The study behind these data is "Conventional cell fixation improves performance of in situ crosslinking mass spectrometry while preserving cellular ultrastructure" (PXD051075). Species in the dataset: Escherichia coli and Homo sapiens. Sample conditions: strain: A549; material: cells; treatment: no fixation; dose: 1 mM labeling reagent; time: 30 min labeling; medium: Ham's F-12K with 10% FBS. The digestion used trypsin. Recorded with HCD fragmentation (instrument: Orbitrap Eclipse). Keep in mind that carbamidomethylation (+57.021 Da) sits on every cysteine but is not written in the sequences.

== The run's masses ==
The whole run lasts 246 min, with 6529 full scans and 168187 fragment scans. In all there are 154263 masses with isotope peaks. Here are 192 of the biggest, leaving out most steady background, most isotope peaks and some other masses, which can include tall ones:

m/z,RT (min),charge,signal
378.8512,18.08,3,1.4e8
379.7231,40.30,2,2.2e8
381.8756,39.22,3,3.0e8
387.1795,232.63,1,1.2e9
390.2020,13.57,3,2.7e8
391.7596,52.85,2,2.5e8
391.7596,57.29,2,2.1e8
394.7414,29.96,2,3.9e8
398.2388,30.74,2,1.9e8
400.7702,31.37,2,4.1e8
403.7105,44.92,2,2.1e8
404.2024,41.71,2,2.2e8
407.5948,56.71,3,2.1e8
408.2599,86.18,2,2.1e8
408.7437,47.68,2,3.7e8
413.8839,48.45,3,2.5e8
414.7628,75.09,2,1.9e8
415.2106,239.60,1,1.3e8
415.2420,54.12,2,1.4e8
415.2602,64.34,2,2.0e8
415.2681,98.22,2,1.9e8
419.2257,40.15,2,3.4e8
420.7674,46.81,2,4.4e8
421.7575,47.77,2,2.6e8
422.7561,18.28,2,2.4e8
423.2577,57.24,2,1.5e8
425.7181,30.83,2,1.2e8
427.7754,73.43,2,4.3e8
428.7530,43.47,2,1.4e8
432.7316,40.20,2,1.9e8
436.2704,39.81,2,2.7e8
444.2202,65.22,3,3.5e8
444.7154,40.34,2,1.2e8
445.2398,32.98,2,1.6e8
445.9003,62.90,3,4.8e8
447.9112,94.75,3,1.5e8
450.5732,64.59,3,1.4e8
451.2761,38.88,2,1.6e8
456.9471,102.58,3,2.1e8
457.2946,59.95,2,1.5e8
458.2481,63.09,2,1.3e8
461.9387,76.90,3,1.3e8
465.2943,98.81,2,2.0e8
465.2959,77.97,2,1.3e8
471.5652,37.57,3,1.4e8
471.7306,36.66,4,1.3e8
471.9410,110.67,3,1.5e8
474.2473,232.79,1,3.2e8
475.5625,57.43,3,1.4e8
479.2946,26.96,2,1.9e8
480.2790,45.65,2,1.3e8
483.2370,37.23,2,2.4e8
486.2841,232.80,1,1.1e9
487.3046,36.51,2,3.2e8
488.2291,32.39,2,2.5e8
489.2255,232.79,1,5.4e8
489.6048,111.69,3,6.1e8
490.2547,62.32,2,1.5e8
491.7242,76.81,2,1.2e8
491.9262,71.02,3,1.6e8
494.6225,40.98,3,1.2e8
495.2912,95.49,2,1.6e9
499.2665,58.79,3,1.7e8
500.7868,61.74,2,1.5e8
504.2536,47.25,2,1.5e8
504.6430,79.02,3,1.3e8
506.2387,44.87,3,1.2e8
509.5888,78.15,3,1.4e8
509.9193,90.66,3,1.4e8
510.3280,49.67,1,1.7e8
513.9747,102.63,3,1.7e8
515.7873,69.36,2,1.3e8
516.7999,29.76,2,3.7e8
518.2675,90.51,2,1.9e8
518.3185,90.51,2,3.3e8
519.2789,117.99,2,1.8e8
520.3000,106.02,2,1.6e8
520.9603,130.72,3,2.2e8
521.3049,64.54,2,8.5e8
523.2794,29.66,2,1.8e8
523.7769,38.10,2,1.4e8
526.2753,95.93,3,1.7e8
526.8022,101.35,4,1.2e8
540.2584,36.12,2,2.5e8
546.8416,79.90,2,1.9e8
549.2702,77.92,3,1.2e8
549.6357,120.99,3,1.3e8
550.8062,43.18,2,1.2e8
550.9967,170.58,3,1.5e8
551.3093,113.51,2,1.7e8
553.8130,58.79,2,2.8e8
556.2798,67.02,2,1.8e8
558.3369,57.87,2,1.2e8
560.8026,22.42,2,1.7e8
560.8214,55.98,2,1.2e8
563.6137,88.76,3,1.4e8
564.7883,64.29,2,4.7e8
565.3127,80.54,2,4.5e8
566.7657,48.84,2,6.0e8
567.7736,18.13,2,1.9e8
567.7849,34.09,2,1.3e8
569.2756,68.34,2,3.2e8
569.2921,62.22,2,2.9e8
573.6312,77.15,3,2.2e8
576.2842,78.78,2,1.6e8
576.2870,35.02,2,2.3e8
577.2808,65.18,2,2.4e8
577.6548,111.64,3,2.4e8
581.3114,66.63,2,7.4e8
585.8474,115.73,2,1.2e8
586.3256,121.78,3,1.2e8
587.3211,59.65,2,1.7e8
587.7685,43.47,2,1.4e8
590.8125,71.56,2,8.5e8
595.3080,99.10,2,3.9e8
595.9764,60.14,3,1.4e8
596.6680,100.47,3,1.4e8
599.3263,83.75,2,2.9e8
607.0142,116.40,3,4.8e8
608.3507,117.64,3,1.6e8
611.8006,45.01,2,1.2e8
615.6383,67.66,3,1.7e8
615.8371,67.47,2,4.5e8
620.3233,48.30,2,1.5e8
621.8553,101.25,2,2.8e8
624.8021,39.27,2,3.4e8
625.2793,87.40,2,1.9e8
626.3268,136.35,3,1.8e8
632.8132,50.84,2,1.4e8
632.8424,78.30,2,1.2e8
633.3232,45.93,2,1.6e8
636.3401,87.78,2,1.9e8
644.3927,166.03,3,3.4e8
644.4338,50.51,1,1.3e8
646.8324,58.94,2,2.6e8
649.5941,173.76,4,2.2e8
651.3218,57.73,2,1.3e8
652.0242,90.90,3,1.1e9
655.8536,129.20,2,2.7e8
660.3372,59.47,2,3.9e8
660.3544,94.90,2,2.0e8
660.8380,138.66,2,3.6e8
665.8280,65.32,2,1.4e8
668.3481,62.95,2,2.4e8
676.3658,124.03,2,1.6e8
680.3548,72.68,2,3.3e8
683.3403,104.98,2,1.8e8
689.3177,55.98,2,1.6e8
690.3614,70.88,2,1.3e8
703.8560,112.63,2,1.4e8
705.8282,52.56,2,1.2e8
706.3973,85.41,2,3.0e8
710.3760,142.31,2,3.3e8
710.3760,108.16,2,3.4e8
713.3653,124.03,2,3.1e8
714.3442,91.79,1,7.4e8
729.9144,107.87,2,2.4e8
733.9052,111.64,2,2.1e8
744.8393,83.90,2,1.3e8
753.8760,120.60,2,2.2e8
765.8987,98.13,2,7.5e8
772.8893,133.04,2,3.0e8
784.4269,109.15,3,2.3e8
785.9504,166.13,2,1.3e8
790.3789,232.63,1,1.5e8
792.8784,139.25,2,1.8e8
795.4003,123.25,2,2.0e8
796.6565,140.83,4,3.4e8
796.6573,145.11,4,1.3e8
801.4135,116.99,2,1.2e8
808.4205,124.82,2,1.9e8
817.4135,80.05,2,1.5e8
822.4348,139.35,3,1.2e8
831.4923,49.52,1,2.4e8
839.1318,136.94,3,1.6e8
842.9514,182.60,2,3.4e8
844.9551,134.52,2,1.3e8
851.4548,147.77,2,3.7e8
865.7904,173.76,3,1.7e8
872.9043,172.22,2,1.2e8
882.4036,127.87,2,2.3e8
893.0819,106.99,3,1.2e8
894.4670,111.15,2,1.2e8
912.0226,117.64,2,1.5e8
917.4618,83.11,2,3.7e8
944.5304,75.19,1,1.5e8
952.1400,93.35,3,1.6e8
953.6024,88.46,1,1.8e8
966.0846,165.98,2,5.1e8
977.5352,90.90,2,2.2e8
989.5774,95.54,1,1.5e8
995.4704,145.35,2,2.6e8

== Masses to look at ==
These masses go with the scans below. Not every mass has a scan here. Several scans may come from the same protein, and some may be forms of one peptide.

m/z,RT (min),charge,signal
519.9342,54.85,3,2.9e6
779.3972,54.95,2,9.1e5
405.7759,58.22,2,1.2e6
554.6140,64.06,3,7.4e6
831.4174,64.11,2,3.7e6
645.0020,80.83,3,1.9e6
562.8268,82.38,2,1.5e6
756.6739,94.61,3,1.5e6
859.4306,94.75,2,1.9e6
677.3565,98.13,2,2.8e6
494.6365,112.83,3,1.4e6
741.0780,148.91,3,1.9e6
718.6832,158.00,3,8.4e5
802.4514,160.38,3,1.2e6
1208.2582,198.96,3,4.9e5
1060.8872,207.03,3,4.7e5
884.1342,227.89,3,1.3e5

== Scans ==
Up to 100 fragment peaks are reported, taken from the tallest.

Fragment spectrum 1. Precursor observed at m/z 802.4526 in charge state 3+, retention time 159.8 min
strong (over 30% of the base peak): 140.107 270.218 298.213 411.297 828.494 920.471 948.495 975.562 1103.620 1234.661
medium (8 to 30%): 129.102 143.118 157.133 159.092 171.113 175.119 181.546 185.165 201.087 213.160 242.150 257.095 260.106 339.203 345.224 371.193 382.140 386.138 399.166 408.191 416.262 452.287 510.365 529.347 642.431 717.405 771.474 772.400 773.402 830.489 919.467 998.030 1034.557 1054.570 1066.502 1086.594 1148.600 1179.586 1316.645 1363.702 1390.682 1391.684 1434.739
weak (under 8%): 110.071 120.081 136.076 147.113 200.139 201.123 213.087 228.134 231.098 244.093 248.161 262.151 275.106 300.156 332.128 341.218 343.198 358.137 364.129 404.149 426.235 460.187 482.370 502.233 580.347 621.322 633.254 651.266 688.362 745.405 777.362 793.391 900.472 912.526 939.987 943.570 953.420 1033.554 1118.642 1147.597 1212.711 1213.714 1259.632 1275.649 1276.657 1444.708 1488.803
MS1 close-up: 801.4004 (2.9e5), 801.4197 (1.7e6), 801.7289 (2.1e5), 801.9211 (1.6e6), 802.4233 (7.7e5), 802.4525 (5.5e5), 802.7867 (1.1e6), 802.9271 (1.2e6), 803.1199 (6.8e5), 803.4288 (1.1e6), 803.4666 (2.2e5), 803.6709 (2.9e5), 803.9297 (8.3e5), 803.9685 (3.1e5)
Best hit: K[Propionyl]LLVPGK[Propionyl]IQHILCTGNLCTK 0.90
Source protein: Vacuolar protein sorting-associated protein 29 (VPS29, Q9UBQ0)
Explained peaks: [(147.113, "y1 +K"), (248.161, "y2 +T"), (408.191, "y3 +C"), (793.391, "y7"), (953.420, "y8 +C"), (1066.502, "y9 +L"), (1179.586, "y10 +I"), (1316.645, "y11 +H"), (1444.708, "y12 +Q"), (948.495, "y16²⁺"), (998.030, "y17²⁺ +V"), (1054.570, "y18²⁺ +L"), (298.213, "b2 +K[Propionyl]L"), (411.297, "b3 +L"), (510.365, "b4 +V"), (129.102, "y1-H2O"), (939.987, "y16-NH3²⁺"), (157.133, "a1"), (270.218, "a2"), (482.370, "a4"), (339.203, "internal PGK[Propionyl]"), (452.287, "internal PGK[Propionyl]I"), (580.347, "internal PGK[Propionyl]IQ"), (717.405, "internal PGK[Propionyl]IQH"), (110.071, "imm. H")]

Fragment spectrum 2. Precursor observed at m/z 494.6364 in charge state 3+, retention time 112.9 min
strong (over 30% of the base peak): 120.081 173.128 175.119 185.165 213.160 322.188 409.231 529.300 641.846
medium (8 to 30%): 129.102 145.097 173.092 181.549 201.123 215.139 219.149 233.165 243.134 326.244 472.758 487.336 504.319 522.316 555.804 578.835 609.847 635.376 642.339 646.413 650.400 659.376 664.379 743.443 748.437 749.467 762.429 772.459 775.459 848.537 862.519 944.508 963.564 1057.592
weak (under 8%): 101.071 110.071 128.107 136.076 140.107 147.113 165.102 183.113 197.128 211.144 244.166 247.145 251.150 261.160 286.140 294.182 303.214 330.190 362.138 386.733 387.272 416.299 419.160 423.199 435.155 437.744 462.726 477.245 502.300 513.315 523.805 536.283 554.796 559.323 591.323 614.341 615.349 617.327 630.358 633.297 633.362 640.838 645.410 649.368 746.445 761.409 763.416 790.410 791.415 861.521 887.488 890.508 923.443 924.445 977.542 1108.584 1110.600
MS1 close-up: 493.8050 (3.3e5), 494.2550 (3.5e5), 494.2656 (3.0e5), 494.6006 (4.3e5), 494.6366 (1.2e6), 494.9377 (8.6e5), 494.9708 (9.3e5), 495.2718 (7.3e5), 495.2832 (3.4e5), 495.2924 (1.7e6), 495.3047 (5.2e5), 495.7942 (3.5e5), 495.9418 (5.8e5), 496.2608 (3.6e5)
Best hit: LVLVLGDLHIPHR 0.99
Source protein: Vacuolar protein sorting-associated protein 29 (VPS29, Q9UBQ0)
Explained peaks: [(175.119, "y1 +R"), (409.231, "y3 +PH"), (522.316, "y4 +I"), (659.376, "y5 +H"), (330.190, "y5²⁺"), (772.459, "y6 +L"), (386.733, "y6²⁺"), (887.488, "y7 +D"), (944.508, "y8 +G"), (472.758, "y8²⁺"), (1057.592, "y9 +L"), (529.300, "y9²⁺"), (578.835, "y10²⁺ +V"), (635.376, "y11²⁺ +L"), (213.160, "b2 +LV"), (326.244, "b3 +L"), (185.165, "a2"), (286.140, "internal LGD"), (423.199, "internal GDLH"), (110.071, "imm. H")]
Probably mixed in: TVTAM[Oxidation]DVVYALKR (3+), giving b2 201.123, y2 303.214, y3 416.299, y4 487.336, y5 650.400, y6 749.467, y7 848.537, y8 963.564, y9 1110.600

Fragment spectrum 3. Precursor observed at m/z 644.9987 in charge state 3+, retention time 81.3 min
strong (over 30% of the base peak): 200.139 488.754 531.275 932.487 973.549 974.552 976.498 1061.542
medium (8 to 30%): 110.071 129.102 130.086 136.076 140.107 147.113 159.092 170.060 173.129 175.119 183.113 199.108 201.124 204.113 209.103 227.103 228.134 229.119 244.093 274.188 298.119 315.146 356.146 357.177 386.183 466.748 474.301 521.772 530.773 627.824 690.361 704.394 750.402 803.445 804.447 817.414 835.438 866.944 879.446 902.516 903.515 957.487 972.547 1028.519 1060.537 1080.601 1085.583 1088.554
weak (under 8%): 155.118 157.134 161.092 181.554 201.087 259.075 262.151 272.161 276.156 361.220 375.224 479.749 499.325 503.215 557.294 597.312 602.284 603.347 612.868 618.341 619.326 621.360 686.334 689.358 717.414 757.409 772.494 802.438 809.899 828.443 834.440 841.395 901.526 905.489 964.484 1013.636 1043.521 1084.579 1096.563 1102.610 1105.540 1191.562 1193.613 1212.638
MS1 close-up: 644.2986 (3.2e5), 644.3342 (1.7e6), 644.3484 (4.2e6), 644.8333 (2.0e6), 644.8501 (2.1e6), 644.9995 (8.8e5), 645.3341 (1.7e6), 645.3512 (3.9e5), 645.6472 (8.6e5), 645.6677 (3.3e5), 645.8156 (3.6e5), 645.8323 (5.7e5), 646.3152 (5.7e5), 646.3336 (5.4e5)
Best hit: SK[Propionyl]KVEEAEPEEFVVEK 0.80; alternatively SKK[Propionyl]VEEAEPEEFVVEK 0.10
Positional isomers that this scan does not fully resolve.
Source protein: Chromobox protein homolog 3 (CBX3, Q13185)
Explained peaks (first sequence): [(147.113, "y1 +K"), (276.156, "y2 +E"), (375.224, "y3 +V"), (621.360, "y5 +FV"), (750.402, "y6 +E"), (879.446, "y7 +E"), (976.498, "y8 +P"), (488.754, "y8²⁺"), (1105.540, "y9 +E"), (272.161, "b2 +SK[Propionyl]"), (499.325, "b4 +KV"), (757.409, "b6 +EE"), (828.443, "b7 +A"), (957.487, "b8 +E"), (129.102, "y1-H2O"), (130.086, "y1-NH3"), (603.347, "y5-H2O"), (479.749, "y8-H2O²⁺")]

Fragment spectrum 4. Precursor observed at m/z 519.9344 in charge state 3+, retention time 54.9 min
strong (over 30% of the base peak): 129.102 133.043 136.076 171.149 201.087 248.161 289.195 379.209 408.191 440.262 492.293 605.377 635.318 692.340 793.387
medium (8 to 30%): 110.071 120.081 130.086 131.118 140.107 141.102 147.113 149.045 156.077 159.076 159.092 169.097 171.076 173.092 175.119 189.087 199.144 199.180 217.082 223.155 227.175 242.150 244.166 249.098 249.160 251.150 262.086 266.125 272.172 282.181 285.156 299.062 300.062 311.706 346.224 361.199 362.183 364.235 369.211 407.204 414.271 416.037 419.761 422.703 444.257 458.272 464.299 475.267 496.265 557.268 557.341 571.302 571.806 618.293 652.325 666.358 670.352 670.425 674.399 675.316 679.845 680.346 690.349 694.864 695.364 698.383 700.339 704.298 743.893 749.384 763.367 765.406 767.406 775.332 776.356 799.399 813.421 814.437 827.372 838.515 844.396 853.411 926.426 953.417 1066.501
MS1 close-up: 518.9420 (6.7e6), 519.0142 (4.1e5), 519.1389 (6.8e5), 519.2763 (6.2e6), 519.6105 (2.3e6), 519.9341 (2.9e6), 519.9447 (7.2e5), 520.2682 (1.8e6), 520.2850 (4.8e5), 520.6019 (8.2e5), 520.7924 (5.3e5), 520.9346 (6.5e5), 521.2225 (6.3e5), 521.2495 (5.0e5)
Compared with scan 1, this peptide measures about 847.55 Da lighter. Recurring here: scan 1's y1, y2, y3, y7, y8 and y9.
Best hit: IQHILCTGNLCTK 0.99
Source protein: Vacuolar protein sorting-associated protein 29 (VPS29, Q9UBQ0)
Explained peaks: [(147.113, "y1 +K"), (248.161, "y2 +T"), (408.191, "y3 +C"), (635.318, "y5 +NL"), (692.340, "y6 +G"), (793.387, "y7 +T"), (953.417, "y8 +C"), (1066.501, "y9 +L"), (242.150, "b2 +IQ"), (379.209, "b3 +H"), (492.293, "b4 +I"), (605.377, "b5 +L"), (765.406, "b6 +C"), (129.102, "y1-H2O"), (130.086, "y1-NH3"), (618.293, "y5-NH3"), (675.316, "y6-NH3"), (776.356, "y7-NH3"), (361.199, "b3-H2O"), (362.183, "b3-NH3"), (475.267, "b4-NH3"), (464.299, "a4"), (285.156, "internal GNL"), (364.235, "internal HIL"), (110.071, "imm. H"), (133.043, "imm. C(cam)")]

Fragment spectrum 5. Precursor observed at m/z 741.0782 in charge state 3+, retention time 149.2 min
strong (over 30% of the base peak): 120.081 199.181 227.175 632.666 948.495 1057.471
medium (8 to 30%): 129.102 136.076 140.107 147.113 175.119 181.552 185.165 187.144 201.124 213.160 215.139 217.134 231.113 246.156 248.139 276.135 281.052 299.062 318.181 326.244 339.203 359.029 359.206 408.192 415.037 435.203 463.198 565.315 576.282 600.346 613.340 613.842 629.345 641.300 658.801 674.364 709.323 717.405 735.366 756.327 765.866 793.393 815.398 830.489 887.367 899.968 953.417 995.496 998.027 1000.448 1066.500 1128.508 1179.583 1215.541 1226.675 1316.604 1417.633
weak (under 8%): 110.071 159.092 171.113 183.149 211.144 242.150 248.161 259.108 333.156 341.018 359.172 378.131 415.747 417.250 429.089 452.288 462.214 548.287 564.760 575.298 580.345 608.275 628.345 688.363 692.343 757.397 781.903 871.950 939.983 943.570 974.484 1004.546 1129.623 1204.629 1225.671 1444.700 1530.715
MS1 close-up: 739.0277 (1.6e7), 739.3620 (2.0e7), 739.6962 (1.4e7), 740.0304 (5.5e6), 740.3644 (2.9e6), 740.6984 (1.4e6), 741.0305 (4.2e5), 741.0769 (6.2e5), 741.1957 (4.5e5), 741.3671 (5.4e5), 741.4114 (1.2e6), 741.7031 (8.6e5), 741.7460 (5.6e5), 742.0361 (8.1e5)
Compared with scan 1, the neutral mass is about 184.12 Da lighter. Recurring here: scan 1's y3, y7, y8, y9, y10, y12, y16²⁺ and y17²⁺. Shifted by that mass: scan 1's b3 to 227.175 (b2 here), b4 to 326.244 (b3 here).
Best hit: LLVPGK[Propionyl]IQHILCTGNLCTK 0.90
Source protein: Vacuolar protein sorting-associated protein 29 (VPS29, Q9UBQ0)
Explained peaks: [(147.113, "y1 +K"), (248.161, "y2 +T"), (408.192, "y3 +C"), (692.343, "y6 +GNL"), (793.393, "y7 +T"), (953.417, "y8 +C"), (1066.500, "y9 +L"), (1179.583, "y10 +I"), (1444.700, "y12 +QH"), (899.968, "y15²⁺ +GK[Propionyl]I"), (948.495, "y16²⁺ +P"), (632.666, "y16³⁺"), (998.027, "y17²⁺ +V"), (227.175, "b2 +LL"), (326.244, "b3 +V"), (129.102, "y1-H2O"), (939.983, "y16-NH3²⁺"), (199.181, "a2"), (339.203, "internal PGK[Propionyl]"), (452.288, "internal PGK[Propionyl]I"), (580.345, "internal PGK[Propionyl]IQ"), (717.405, "internal PGK[Propionyl]IQH"), (110.071, "imm. H")]

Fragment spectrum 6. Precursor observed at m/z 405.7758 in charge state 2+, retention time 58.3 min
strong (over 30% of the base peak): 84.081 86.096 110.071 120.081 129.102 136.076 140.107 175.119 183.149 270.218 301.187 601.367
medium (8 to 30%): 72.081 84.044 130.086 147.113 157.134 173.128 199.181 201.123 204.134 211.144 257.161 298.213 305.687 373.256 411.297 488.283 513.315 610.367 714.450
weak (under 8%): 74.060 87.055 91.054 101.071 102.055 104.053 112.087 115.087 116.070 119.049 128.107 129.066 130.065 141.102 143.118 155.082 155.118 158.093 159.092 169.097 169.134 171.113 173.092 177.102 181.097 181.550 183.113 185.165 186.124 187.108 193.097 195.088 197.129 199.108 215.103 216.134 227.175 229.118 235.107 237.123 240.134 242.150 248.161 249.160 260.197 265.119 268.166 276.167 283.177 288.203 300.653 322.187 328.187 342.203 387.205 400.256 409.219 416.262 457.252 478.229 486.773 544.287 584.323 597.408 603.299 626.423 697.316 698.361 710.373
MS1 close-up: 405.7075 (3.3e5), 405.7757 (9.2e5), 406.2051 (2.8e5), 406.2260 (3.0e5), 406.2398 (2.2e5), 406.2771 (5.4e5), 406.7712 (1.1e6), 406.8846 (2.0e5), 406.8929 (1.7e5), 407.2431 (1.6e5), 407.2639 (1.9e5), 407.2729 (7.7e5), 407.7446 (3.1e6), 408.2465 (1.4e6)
Compared with scan 1, this peptide measures about 1594.80 Da lighter. The peaks in common include that scan's b2, b3 and y1.
Best hit: K[Propionyl]LLVPGK 0.90
Source protein: Vacuolar protein sorting-associated protein 29 (VPS29, Q9UBQ0)
Explained peaks: [(147.113, "y1 +K"), (204.134, "y2 +G"), (301.187, "y3 +P"), (400.256, "y4 +V"), (626.423, "y6 +LL"), (298.213, "b2 +K[Propionyl]L"), (411.297, "b3 +L"), (129.102, "y1-H2O"), (130.086, "y1-NH3"), (186.124, "y2-H2O"), (187.108, "y2-NH3"), (283.177, "y3-H2O"), (157.134, "a1"), (270.218, "a2"), (72.081, "imm. V"), (84.081, "imm. K-NH3"), (86.096, "imm. L/I")]

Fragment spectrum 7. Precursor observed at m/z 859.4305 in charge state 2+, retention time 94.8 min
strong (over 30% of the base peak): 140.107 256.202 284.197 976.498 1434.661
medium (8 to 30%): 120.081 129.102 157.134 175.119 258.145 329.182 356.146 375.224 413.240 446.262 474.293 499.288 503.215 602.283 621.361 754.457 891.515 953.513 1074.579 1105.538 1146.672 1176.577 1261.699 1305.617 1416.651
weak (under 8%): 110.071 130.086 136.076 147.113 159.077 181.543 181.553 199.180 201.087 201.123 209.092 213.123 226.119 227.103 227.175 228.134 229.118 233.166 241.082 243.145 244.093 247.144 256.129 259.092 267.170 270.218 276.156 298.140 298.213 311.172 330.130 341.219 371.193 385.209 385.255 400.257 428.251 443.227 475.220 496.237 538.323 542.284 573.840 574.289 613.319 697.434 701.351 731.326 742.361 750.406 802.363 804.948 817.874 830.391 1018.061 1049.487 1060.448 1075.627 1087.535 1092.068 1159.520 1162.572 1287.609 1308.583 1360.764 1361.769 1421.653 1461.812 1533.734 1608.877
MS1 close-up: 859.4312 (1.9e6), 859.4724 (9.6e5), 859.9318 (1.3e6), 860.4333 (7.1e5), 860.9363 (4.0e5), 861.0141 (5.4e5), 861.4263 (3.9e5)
Best hit: K[Propionyl]VEEAEPEEFVVEK 0.90
Source protein: Chromobox protein homolog 3 (CBX3, Q13185)
Explained peaks: [(147.113, "y1 +K"), (276.156, "y2 +E"), (375.224, "y3 +V"), (474.293, "y4 +V"), (621.361, "y5 +F"), (750.406, "y6 +E"), (976.498, "y8 +PE"), (1105.538, "y9 +E"), (1176.577, "y10 +A"), (1305.617, "y11 +E"), (1434.661, "y12 +E"), (1533.734, "y13 +V"), (284.197, "b2 +K[Propionyl]V"), (413.240, "b3 +E"), (542.284, "b4 +E"), (613.319, "b5 +A"), (742.361, "b6 +E"), (129.102, "y1-H2O"), (130.086, "y1-NH3"), (258.145, "y2-H2O"), (1087.535, "y9-H2O"), (1287.609, "y11-H2O"), (1416.651, "y12-H2O"), (267.170, "b2-NH3"), (157.134, "a1"), (256.202, "a2"), (201.087, "internal EA"), (201.123, "internal VE-CO"), (209.092, "internal EP-H2O"), (227.103, "internal EP"), (229.118, "internal VE"), (241.082, "internal EE-H2O"), (247.144, "internal FV"), (259.092, "internal EE"), (298.140, "internal AEP"), (330.130, "internal EEA"), (356.146, "internal EPE"), (503.215, "internal PEEF"), (602.283, "internal PEEFV"), (701.351, "internal PEEFVV"), (120.081, "imm. F")]

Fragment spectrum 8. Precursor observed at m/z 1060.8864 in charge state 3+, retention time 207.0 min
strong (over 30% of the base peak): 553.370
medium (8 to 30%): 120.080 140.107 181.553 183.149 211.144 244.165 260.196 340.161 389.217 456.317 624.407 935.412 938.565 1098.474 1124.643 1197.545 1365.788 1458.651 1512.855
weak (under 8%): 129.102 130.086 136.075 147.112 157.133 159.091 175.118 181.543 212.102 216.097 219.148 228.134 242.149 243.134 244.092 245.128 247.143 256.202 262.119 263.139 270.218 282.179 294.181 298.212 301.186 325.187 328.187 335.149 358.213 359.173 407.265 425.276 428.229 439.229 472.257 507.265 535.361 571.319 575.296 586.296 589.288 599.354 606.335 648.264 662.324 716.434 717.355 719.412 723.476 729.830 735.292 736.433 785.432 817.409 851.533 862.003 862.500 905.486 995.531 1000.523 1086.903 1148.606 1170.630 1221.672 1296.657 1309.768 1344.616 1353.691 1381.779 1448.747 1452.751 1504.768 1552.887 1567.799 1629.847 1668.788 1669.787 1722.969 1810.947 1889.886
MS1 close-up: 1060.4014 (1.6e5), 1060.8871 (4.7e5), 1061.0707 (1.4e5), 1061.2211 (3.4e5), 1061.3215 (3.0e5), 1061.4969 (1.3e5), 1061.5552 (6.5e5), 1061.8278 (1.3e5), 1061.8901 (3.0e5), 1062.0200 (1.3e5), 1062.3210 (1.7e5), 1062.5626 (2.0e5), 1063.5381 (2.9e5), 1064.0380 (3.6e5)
Best hit: DKESGMSSLYVFNPIFGK[Propionyl]WSQVAPPVLK 0.90
Source protein: ER membrane protein complex subunit 1 (EMC1, Q8N766)
Explained peaks: [(147.112, "y1 +K"), (260.196, "y2 +L"), (456.317, "y4 +PV"), (553.370, "y5 +P"), (624.407, "y6 +A"), (723.476, "y7 +V"), (851.533, "y8 +Q"), (938.565, "y9 +S"), (1124.643, "y10 +W"), (1365.788, "y12 +GK[Propionyl]"), (1512.855, "y13 +F"), (862.003, "y15²⁺ +PI"), (648.264, "b6"), (735.292, "b7 +S"), (935.412, "b9 +SL"), (1098.474, "b10 +Y"), (1197.545, "b11 +V"), (1344.616, "b12 +F"), (1458.651, "b13 +N"), (729.830, "b13²⁺"), (1668.788, "b15 +PI"), (129.102, "y1-H2O"), (130.086, "y1-NH3"), (183.149, "internal PI-CO"), (211.144, "internal PI"), (212.102, "internal NP"), (216.097, "internal SQ"), (219.148, "internal VF-CO"), (228.134, "internal QV"), (242.149, "internal GK[Propionyl]"), (247.143, "internal VF"), (262.119, "internal FN"), (263.139, "internal YV"), (294.181, "internal PPV"), (325.187, "internal NPI"), (358.213, "internal PIF"), (359.173, "internal FNP"), (389.217, "internal FGK[Propionyl]"), (407.265, "internal PPVL"), (428.229, "internal GK[Propionyl]W"), (472.257, "internal FNPI"), (575.296, "internal FGK[Propionyl]W"), (586.296, "internal K[Propionyl]WSQ"), (599.354, "internal PIFGK[Propionyl]"), (785.432, "internal PIFGK[Propionyl]W"), (120.080, "imm. F"), (136.075, "imm. Y"), (159.091, "imm. W"), (862.500, "y15²⁺ isotope"), (1669.787, "b15 isotope")]

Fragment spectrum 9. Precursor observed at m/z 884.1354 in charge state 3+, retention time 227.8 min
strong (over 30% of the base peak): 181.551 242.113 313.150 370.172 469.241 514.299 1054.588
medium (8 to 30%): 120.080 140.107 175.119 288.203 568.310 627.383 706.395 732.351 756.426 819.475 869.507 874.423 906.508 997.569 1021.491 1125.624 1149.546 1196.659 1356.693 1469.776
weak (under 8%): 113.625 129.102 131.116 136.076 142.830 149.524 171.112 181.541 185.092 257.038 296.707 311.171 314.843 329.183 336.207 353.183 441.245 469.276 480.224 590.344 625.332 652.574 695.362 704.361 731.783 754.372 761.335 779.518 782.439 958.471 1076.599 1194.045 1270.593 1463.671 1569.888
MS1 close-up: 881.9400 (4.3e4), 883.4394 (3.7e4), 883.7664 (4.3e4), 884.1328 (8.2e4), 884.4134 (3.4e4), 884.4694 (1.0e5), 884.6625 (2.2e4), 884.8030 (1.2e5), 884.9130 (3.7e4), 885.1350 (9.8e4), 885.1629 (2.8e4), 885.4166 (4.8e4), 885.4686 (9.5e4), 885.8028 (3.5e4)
Best hit: [Acetyl]-AQAGVVGEVTQVLCAAGGALELPELR 0.99
Source protein: Protein mono-ADP-ribosyltransferase PARP12 (PARP12, Q9H0J9)
Explained peaks: [(175.119, "y1 +R"), (288.203, "y2 +L"), (514.299, "y4 +PE"), (627.383, "y5 +L"), (756.426, "y6 +E"), (869.507, "y7 +L"), (997.569, "y9 +GA"), (1054.588, "y10 +G"), (1125.624, "y11 +A"), (1196.659, "y12 +A"), (1356.693, "y13 +C"), (1469.776, "y14 +L"), (242.113, "b2 +[Acetyl]-AQ"), (313.150, "b3 +A"), (370.172, "b4 +G"), (469.241, "b5 +V"), (568.310, "b6 +V"), (625.332, "b7 +G"), (754.372, "b8 +E"), (441.245, "a5"), (311.171, "internal VTQ-H2O"), (329.183, "internal VTQ")]

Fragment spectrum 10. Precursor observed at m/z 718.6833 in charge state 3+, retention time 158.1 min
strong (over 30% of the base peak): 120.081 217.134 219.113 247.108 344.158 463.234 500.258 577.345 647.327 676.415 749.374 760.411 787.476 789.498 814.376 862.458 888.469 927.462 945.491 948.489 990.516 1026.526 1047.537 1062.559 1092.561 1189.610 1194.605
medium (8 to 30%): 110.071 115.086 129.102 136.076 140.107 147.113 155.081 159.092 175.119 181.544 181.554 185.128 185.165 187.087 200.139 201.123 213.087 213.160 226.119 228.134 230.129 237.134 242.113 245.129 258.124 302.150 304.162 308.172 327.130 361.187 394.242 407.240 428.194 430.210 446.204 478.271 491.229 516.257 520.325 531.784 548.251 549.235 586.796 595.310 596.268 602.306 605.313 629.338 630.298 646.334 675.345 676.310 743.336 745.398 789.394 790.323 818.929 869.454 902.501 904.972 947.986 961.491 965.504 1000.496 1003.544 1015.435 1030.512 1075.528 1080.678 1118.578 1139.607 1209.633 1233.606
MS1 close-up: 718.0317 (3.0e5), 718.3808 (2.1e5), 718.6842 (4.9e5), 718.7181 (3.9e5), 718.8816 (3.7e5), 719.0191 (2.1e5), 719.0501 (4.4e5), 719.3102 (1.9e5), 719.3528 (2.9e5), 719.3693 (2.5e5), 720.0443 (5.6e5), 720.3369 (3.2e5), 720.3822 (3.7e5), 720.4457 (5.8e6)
Best hit: EANMK[Propionyl]CPQIVIAFYEER 0.35
Source protein: Chromobox protein homolog 3 (CBX3, Q13185), if the peptide is right
Explained peaks: [(175.119, "y1 +R"), (304.162, "y2 +E"), (596.268, "y4 +YE"), (743.336, "y5 +F"), (814.376, "y6 +A"), (927.462, "y7 +I"), (1026.526, "y8 +V"), (1139.607, "y9 +I"), (630.298, "b5"), (790.323, "b6 +C"), (1015.435, "b8 +PQ"), (120.081, "imm. F"), (136.076, "imm. Y")]

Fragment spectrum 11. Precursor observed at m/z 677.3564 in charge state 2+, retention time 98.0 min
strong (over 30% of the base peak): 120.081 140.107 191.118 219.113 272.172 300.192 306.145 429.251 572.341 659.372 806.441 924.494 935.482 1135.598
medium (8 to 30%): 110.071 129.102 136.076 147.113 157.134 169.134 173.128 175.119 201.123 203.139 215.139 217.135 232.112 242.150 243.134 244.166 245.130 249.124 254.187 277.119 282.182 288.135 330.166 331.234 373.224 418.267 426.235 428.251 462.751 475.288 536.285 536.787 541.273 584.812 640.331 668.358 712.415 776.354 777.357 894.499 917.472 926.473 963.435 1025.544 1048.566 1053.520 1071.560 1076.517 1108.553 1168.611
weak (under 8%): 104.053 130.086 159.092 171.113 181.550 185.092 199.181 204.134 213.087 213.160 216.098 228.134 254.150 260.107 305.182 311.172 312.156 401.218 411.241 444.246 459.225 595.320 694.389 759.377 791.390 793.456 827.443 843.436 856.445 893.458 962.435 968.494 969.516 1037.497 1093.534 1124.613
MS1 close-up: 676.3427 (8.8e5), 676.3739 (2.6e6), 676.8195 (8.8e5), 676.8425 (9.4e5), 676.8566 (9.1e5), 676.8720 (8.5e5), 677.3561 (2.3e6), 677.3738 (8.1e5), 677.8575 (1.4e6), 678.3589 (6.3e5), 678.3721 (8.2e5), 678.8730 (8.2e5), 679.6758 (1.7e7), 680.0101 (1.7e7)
Best hit: FASLEFSPGSK[Propionyl]K 0.90
Source protein: ER membrane protein complex subunit 1 (EMC1, Q8N766)
Explained peaks: [(147.113, "y1 +K"), (331.234, "y2 +K[Propionyl]"), (418.267, "y3 +S"), (475.288, "y4 +G"), (572.341, "y5 +P"), (659.372, "y6 +S"), (806.441, "y7 +F"), (935.482, "y8 +E"), (1048.566, "y9 +L"), (1135.598, "y10 +S"), (219.113, "b2 +FA"), (306.145, "b3 +S"), (129.102, "y1-H2O"), (130.086, "y1-NH3"), (917.472, "y8-H2O"), (288.135, "b3-H2O"), (401.218, "b4-H2O"), (191.118, "a2"), (668.358, "prec-H2O²⁺"), (312.156, "internal SLE-H2O"), (330.166, "internal SLE"), (426.235, "internal PGSK[Propionyl]"), (120.081, "imm. F")]

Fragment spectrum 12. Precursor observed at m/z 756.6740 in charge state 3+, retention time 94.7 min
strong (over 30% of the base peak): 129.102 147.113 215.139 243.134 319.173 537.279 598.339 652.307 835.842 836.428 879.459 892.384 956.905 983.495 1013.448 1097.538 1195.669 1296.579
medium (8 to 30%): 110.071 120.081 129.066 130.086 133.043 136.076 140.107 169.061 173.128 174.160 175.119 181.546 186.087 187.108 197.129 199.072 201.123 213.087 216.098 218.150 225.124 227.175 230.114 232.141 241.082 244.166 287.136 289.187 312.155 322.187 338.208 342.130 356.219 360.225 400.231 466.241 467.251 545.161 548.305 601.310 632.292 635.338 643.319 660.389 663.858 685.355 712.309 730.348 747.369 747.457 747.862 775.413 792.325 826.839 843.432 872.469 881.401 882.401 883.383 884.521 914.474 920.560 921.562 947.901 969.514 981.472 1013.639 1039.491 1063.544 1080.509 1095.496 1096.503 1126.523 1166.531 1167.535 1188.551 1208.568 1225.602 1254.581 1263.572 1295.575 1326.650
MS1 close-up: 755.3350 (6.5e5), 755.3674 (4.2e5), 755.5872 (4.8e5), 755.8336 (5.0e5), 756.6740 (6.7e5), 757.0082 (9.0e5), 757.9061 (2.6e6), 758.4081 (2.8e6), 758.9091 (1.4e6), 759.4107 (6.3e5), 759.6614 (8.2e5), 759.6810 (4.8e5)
Best hit: ELLELSCCHSCPFSSTAAAK 0.99
Source protein: MMS19 nucleotide excision repair protein homolog (MMS19, Q96T76)
Explained peaks: [(147.113, "y1 +K"), (218.150, "y2 +A"), (289.187, "y3 +A"), (360.225, "y4 +A"), (548.305, "y6 +ST"), (635.338, "y7 +S"), (879.459, "y9 +PF"), (1039.491, "y10 +C"), (1126.523, "y11 +S"), (1263.572, "y12 +H"), (632.292, "y12²⁺"), (712.309, "y13²⁺ +C"), (792.325, "y14²⁺ +C"), (835.842, "y15²⁺ +S"), (892.384, "y16²⁺ +L"), (956.905, "y17²⁺ +E"), (1013.448, "y18²⁺ +L"), (243.134, "b2 +EL"), (356.219, "b3 +L"), (129.102, "y1-H2O"), (130.086, "y1-NH3"), (201.123, "y2-NH3"), (826.839, "y15-H2O²⁺"), (883.383, "y16-H2O²⁺"), (947.901, "y17-H2O²⁺"), (225.124, "b2-H2O"), (338.208, "b3-H2O"), (467.251, "b4-H2O"), (215.139, "a2"), (227.175, "internal LL"), (545.161, "internal SCCH"), (110.071, "imm. H"), (120.081, "imm. F"), (133.043, "imm. C(cam)")]

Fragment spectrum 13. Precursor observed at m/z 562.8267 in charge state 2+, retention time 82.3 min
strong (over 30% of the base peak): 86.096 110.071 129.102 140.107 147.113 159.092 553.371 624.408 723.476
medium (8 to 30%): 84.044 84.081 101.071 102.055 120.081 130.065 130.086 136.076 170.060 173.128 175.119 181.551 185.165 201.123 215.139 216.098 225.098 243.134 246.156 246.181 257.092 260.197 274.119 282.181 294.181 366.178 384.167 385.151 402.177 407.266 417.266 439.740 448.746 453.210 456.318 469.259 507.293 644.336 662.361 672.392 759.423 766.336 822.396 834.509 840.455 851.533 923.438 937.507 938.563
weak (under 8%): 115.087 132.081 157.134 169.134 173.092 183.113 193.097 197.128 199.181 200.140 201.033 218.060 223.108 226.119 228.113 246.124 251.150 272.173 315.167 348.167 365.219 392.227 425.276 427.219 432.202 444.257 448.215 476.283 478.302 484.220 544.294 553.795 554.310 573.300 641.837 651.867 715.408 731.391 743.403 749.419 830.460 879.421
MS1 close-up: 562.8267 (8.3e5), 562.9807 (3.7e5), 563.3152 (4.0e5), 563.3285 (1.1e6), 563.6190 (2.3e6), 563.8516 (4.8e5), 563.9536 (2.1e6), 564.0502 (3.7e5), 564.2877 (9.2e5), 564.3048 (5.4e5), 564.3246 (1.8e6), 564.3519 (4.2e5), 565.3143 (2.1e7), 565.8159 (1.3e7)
Against scan 8, this peptide measures about 2056.00 Da lighter. Recurring here: that scan's y1, y2, y4, y5, y6, y7, y8 and y9.
Best hit: WSQVAPPVLK 0.99
Source protein: ER membrane protein complex subunit 1 (EMC1, Q8N766)
Explained peaks: [(147.113, "y1 +K"), (260.197, "y2 +L"), (456.318, "y4 +PV"), (553.371, "y5 +P"), (624.408, "y6 +A"), (723.476, "y7 +V"), (851.533, "y8 +Q"), (938.563, "y9 +S"), (274.119, "b2 +WS"), (402.177, "b3 +Q"), (129.102, "y1-H2O"), (130.086, "y1-NH3"), (834.509, "y8-NH3"), (384.167, "b3-H2O"), (385.151, "b3-NH3"), (484.220, "b4-NH3"), (246.124, "a2"), (554.310, "prec-NH3²⁺"), (294.181, "internal PPV"), (315.167, "internal SQV"), (365.219, "internal VAPP"), (407.266, "internal PPVL"), (84.044, "imm. Q-NH3"), (84.081, "imm. K-NH3"), (86.096, "imm. L/I"), (101.071, "imm. Q"), (159.092, "imm. W")]

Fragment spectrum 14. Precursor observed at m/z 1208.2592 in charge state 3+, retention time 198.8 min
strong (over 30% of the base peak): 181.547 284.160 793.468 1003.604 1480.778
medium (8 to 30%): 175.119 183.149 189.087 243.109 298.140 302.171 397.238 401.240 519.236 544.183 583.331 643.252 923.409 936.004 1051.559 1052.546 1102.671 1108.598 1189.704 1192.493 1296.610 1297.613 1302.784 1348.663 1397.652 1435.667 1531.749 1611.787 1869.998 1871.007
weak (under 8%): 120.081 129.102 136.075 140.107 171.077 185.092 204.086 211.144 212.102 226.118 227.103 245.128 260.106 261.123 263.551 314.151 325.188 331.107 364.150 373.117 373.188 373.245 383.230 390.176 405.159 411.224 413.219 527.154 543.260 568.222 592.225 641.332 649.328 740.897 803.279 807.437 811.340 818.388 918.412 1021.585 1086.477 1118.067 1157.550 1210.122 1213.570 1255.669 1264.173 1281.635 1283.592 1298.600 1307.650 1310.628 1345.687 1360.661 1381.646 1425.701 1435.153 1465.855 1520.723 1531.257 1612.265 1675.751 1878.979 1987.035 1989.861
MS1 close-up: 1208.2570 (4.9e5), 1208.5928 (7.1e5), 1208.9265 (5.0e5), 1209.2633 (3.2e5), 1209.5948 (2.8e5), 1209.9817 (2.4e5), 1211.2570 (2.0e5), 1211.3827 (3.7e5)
Best hit: STLVCPDCGN[Deamidated]VSVTFDPFCYLSVPLPISHK[Propionyl]R 0.25; alternatively STLVCPDCGNVSVTFDPFCYLSVPLPISHK[Propionyl]R picked at isotope +1 0.15
A deamidated peptide is hard to tell from a heavier isotope of the unmodified one.
Source protein: Ubiquitin carboxyl-terminal hydrolase 11 (USP11, P51784), if the peptide is right
Explained peaks (first sequence): [(175.119, "y1 +R"), (583.331, "y4 +SHK[Propionyl]"), (793.468, "y6 +PI"), (397.238, "y6²⁺"), (1003.604, "y8 +PL"), (1102.671, "y9 +V"), (1189.704, "y10 +S"), (1302.784, "y11 +L"), (1465.855, "y12 +Y"), (1869.998, "y15 +PFC"), (1210.122, "y20²⁺"), (1345.687, "y23²⁺ +GN[Deamidated]V"), (1425.701, "y24²⁺ +C"), (1531.749, "y26²⁺ +PD"), (189.087, "b2 +ST"), (302.171, "b3 +L"), (401.240, "b4 +V"), (171.077, "b2-H2O"), (284.160, "b3-H2O"), (383.230, "b4-H2O"), (543.260, "b5-H2O"), (373.245, "a4"), (183.149, "internal PL-CO"), (211.144, "internal PL"), (245.128, "internal PF"), (260.106, "internal VC"), (364.150, "internal TFD"), (373.117, "internal CPD"), (373.188, "internal LVC"), (405.159, "internal PFC"), (568.222, "internal PFCY"), (120.081, "imm. F"), (136.075, "imm. Y"), (1871.007, "y15 isotope")]

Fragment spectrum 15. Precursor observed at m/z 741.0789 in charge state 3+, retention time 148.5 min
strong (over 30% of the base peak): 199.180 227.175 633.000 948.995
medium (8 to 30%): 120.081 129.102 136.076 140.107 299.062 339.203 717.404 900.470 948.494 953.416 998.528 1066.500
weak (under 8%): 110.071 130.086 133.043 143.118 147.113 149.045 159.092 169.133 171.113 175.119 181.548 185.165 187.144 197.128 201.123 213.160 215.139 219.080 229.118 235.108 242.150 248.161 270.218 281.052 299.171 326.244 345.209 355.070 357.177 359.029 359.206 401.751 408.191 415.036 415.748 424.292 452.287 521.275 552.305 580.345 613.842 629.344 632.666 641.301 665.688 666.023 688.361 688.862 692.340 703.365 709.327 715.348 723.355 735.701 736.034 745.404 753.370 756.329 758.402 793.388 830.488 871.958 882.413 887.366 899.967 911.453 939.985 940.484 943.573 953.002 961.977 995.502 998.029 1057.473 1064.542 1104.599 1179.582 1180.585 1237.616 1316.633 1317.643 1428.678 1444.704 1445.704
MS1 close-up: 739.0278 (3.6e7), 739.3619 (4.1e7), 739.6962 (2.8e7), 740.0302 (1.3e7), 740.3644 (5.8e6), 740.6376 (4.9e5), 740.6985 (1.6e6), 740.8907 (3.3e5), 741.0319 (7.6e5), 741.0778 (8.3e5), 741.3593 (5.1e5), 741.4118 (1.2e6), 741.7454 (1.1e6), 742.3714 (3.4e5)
The same precursor as scan 5. Recurring here: that scan's y8, y9, y10, y12, y15²⁺, y16²⁺, y16³⁺ and y17²⁺.
Best hit: LLVPGK[Propionyl]IQHILCTGNLCTK 0.90
Source protein: Vacuolar protein sorting-associated protein 29 (VPS29, Q9UBQ0)
Explained peaks: [(147.113, "y1 +K"), (248.161, "y2 +T"), (408.191, "y3 +C"), (521.275, "y4 +L"), (692.340, "y6 +GN"), (793.388, "y7 +T"), (953.416, "y8 +C"), (1066.500, "y9 +L"), (1179.582, "y10 +I"), (1316.633, "y11 +H"), (1444.704, "y12 +Q"), (899.967, "y15²⁺ +GK[Propionyl]I"), (948.494, "y16²⁺ +P"), (632.666, "y16³⁺"), (998.029, "y17²⁺ +V"), (665.688, "y17³⁺"), (227.175, "b2 +LL"), (326.244, "b3 +V"), (129.102, "y1-H2O"), (130.086, "y1-NH3"), (939.985, "y16-NH3²⁺"), (199.180, "a2"), (339.203, "internal PGK[Propionyl]"), (452.287, "internal PGK[Propionyl]I"), (580.345, "internal PGK[Propionyl]IQ"), (717.404, "internal PGK[Propionyl]IQH"), (110.071, "imm. H"), (133.043, "imm. C(cam)"), (1180.585, "y10 isotope"), (1317.643, "y11 isotope"), (1445.704, "y12 isotope")]

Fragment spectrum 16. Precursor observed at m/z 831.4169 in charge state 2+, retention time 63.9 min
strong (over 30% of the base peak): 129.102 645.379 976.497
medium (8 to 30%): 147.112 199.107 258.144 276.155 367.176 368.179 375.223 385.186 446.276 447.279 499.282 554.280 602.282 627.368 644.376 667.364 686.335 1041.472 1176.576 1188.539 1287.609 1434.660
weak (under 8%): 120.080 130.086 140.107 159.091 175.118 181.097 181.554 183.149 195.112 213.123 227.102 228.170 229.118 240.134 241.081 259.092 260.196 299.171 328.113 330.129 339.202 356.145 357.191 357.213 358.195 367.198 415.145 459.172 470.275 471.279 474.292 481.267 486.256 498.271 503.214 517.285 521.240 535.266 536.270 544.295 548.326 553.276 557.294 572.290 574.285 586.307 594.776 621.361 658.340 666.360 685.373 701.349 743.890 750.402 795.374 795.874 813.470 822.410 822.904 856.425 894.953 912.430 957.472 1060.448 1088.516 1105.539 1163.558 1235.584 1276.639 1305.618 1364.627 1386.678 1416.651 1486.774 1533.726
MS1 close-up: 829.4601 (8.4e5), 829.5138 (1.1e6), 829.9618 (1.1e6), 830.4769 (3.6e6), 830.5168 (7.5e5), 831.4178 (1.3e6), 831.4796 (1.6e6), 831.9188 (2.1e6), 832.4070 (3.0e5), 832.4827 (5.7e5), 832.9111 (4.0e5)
Against scan 7, the neutral mass is about 56.03 Da lighter. Shared peaks include that scan's y5, y6, y8, y9, y10, y11, y12 and y13. Shifted by that mass: scan 7's b2 to 228.170, b3 to 357.213, b4 to 486.256, b5 to 557.294, b6 to 686.335.
Best hit: KVEEAEPEEFVVEK 0.99
Source protein: Chromobox protein homolog 3 (CBX3, Q13185)
Explained peaks: [(147.112, "y1 +K"), (276.155, "y2 +E"), (375.223, "y3 +V"), (474.292, "y4 +V"), (621.361, "y5 +F"), (750.402, "y6 +E"), (976.497, "y8 +PE"), (1105.539, "y9 +E"), (553.276, "y9²⁺"), (1176.576, "y10 +A"), (1305.618, "y11 +E"), (1434.660, "y12 +E"), (1533.726, "y13 +V"), (228.170, "b2 +KV"), (357.213, "b3 +E"), (486.256, "b4 +E"), (557.294, "b5 +A"), (686.335, "b6 +E"), (912.430, "b8 +PE"), (1041.472, "b9 +E"), (521.240, "b9²⁺"), (1188.539, "b10 +F"), (594.776, "b10²⁺"), (1287.609, "b11 +V"), (1386.678, "b12 +V"), (129.102, "y1-H2O"), (130.086, "y1-NH3"), (258.144, "y2-H2O"), (358.195, "y3-NH3"), (1088.516, "y9-NH3"), (1416.651, "y12-H2O"), (339.202, "b3-H2O"), (658.340, "a6"), (822.410, "prec-H2O²⁺"), (822.904, "prec-NH3²⁺"), (330.129, "internal EEA"), (356.145, "internal EPE"), (459.172, "internal EEAE"), (503.214, "internal PEEF"), (602.282, "internal PEEFV"), (701.349, "internal PEEFVV"), (120.080, "imm. F")]

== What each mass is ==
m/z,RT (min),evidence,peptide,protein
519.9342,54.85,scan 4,IQHILCTGNLCTK,VPS29
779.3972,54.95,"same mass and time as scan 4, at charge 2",IQHILCTGNLCTK,VPS29
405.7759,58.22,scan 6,K[Propionyl]LLVPGK,VPS29
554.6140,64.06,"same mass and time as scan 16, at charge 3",KVEEAEPEEFVVEK,CBX3
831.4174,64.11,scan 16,KVEEAEPEEFVVEK,CBX3
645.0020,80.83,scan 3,SK[Propionyl]KVEEAEPEEFVVEK (site uncertain),CBX3
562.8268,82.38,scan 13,WSQVAPPVLK,EMC1
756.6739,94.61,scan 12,ELLELSCCHSCPFSSTAAAK,MMS19
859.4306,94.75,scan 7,K[Propionyl]VEEAEPEEFVVEK,CBX3
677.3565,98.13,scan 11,FASLEFSPGSK[Propionyl]K,EMC1
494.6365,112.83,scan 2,LVLVLGDLHIPHR,VPS29
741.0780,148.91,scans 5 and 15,LLVPGK[Propionyl]IQHILCTGNLCTK,VPS29
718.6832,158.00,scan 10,EANMK[Propionyl]CPQIVIAFYEER (only a guess),"CBX3, if the peptide is right"
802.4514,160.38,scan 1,K[Propionyl]LLVPGK[Propionyl]IQHILCTGNLCTK,VPS29
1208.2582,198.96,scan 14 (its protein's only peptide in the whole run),STLVCPDCGN[Deamidated]VSVTFDPFCYLSVPLPISHK[Propionyl]R (only a guess),"USP11, if the peptide is right (rests on one peptide)"
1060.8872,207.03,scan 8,DKESGMSSLYVFNPIFGK[Propionyl]WSQVAPPVLK,EMC1
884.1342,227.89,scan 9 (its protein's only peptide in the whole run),[Acetyl]-AQAGVVGEVTQVLCAAGGALELPELR,PARP12 (rests on one peptide)

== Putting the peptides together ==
- Scans 1, 2, 4, 5, 6 and 15: 5 peptides of Vacuolar protein sorting-associated protein 29 (VPS29, Q9UBQ0). These scans cover residues 2-14 and 24-43 of its 182 residues.
- Scans 3, 7 and 16: 2 peptides of Chromobox protein homolog 3 (CBX3, Q13185). These scans cover residues 19-34 of its 183 residues. Scan 10 may belong here too.
- Scans 8, 11 and 13: 3 peptides of ER membrane protein complex subunit 1 (EMC1, Q8N766). These scans cover residues 42-53 and 593-620 of its 993 residues.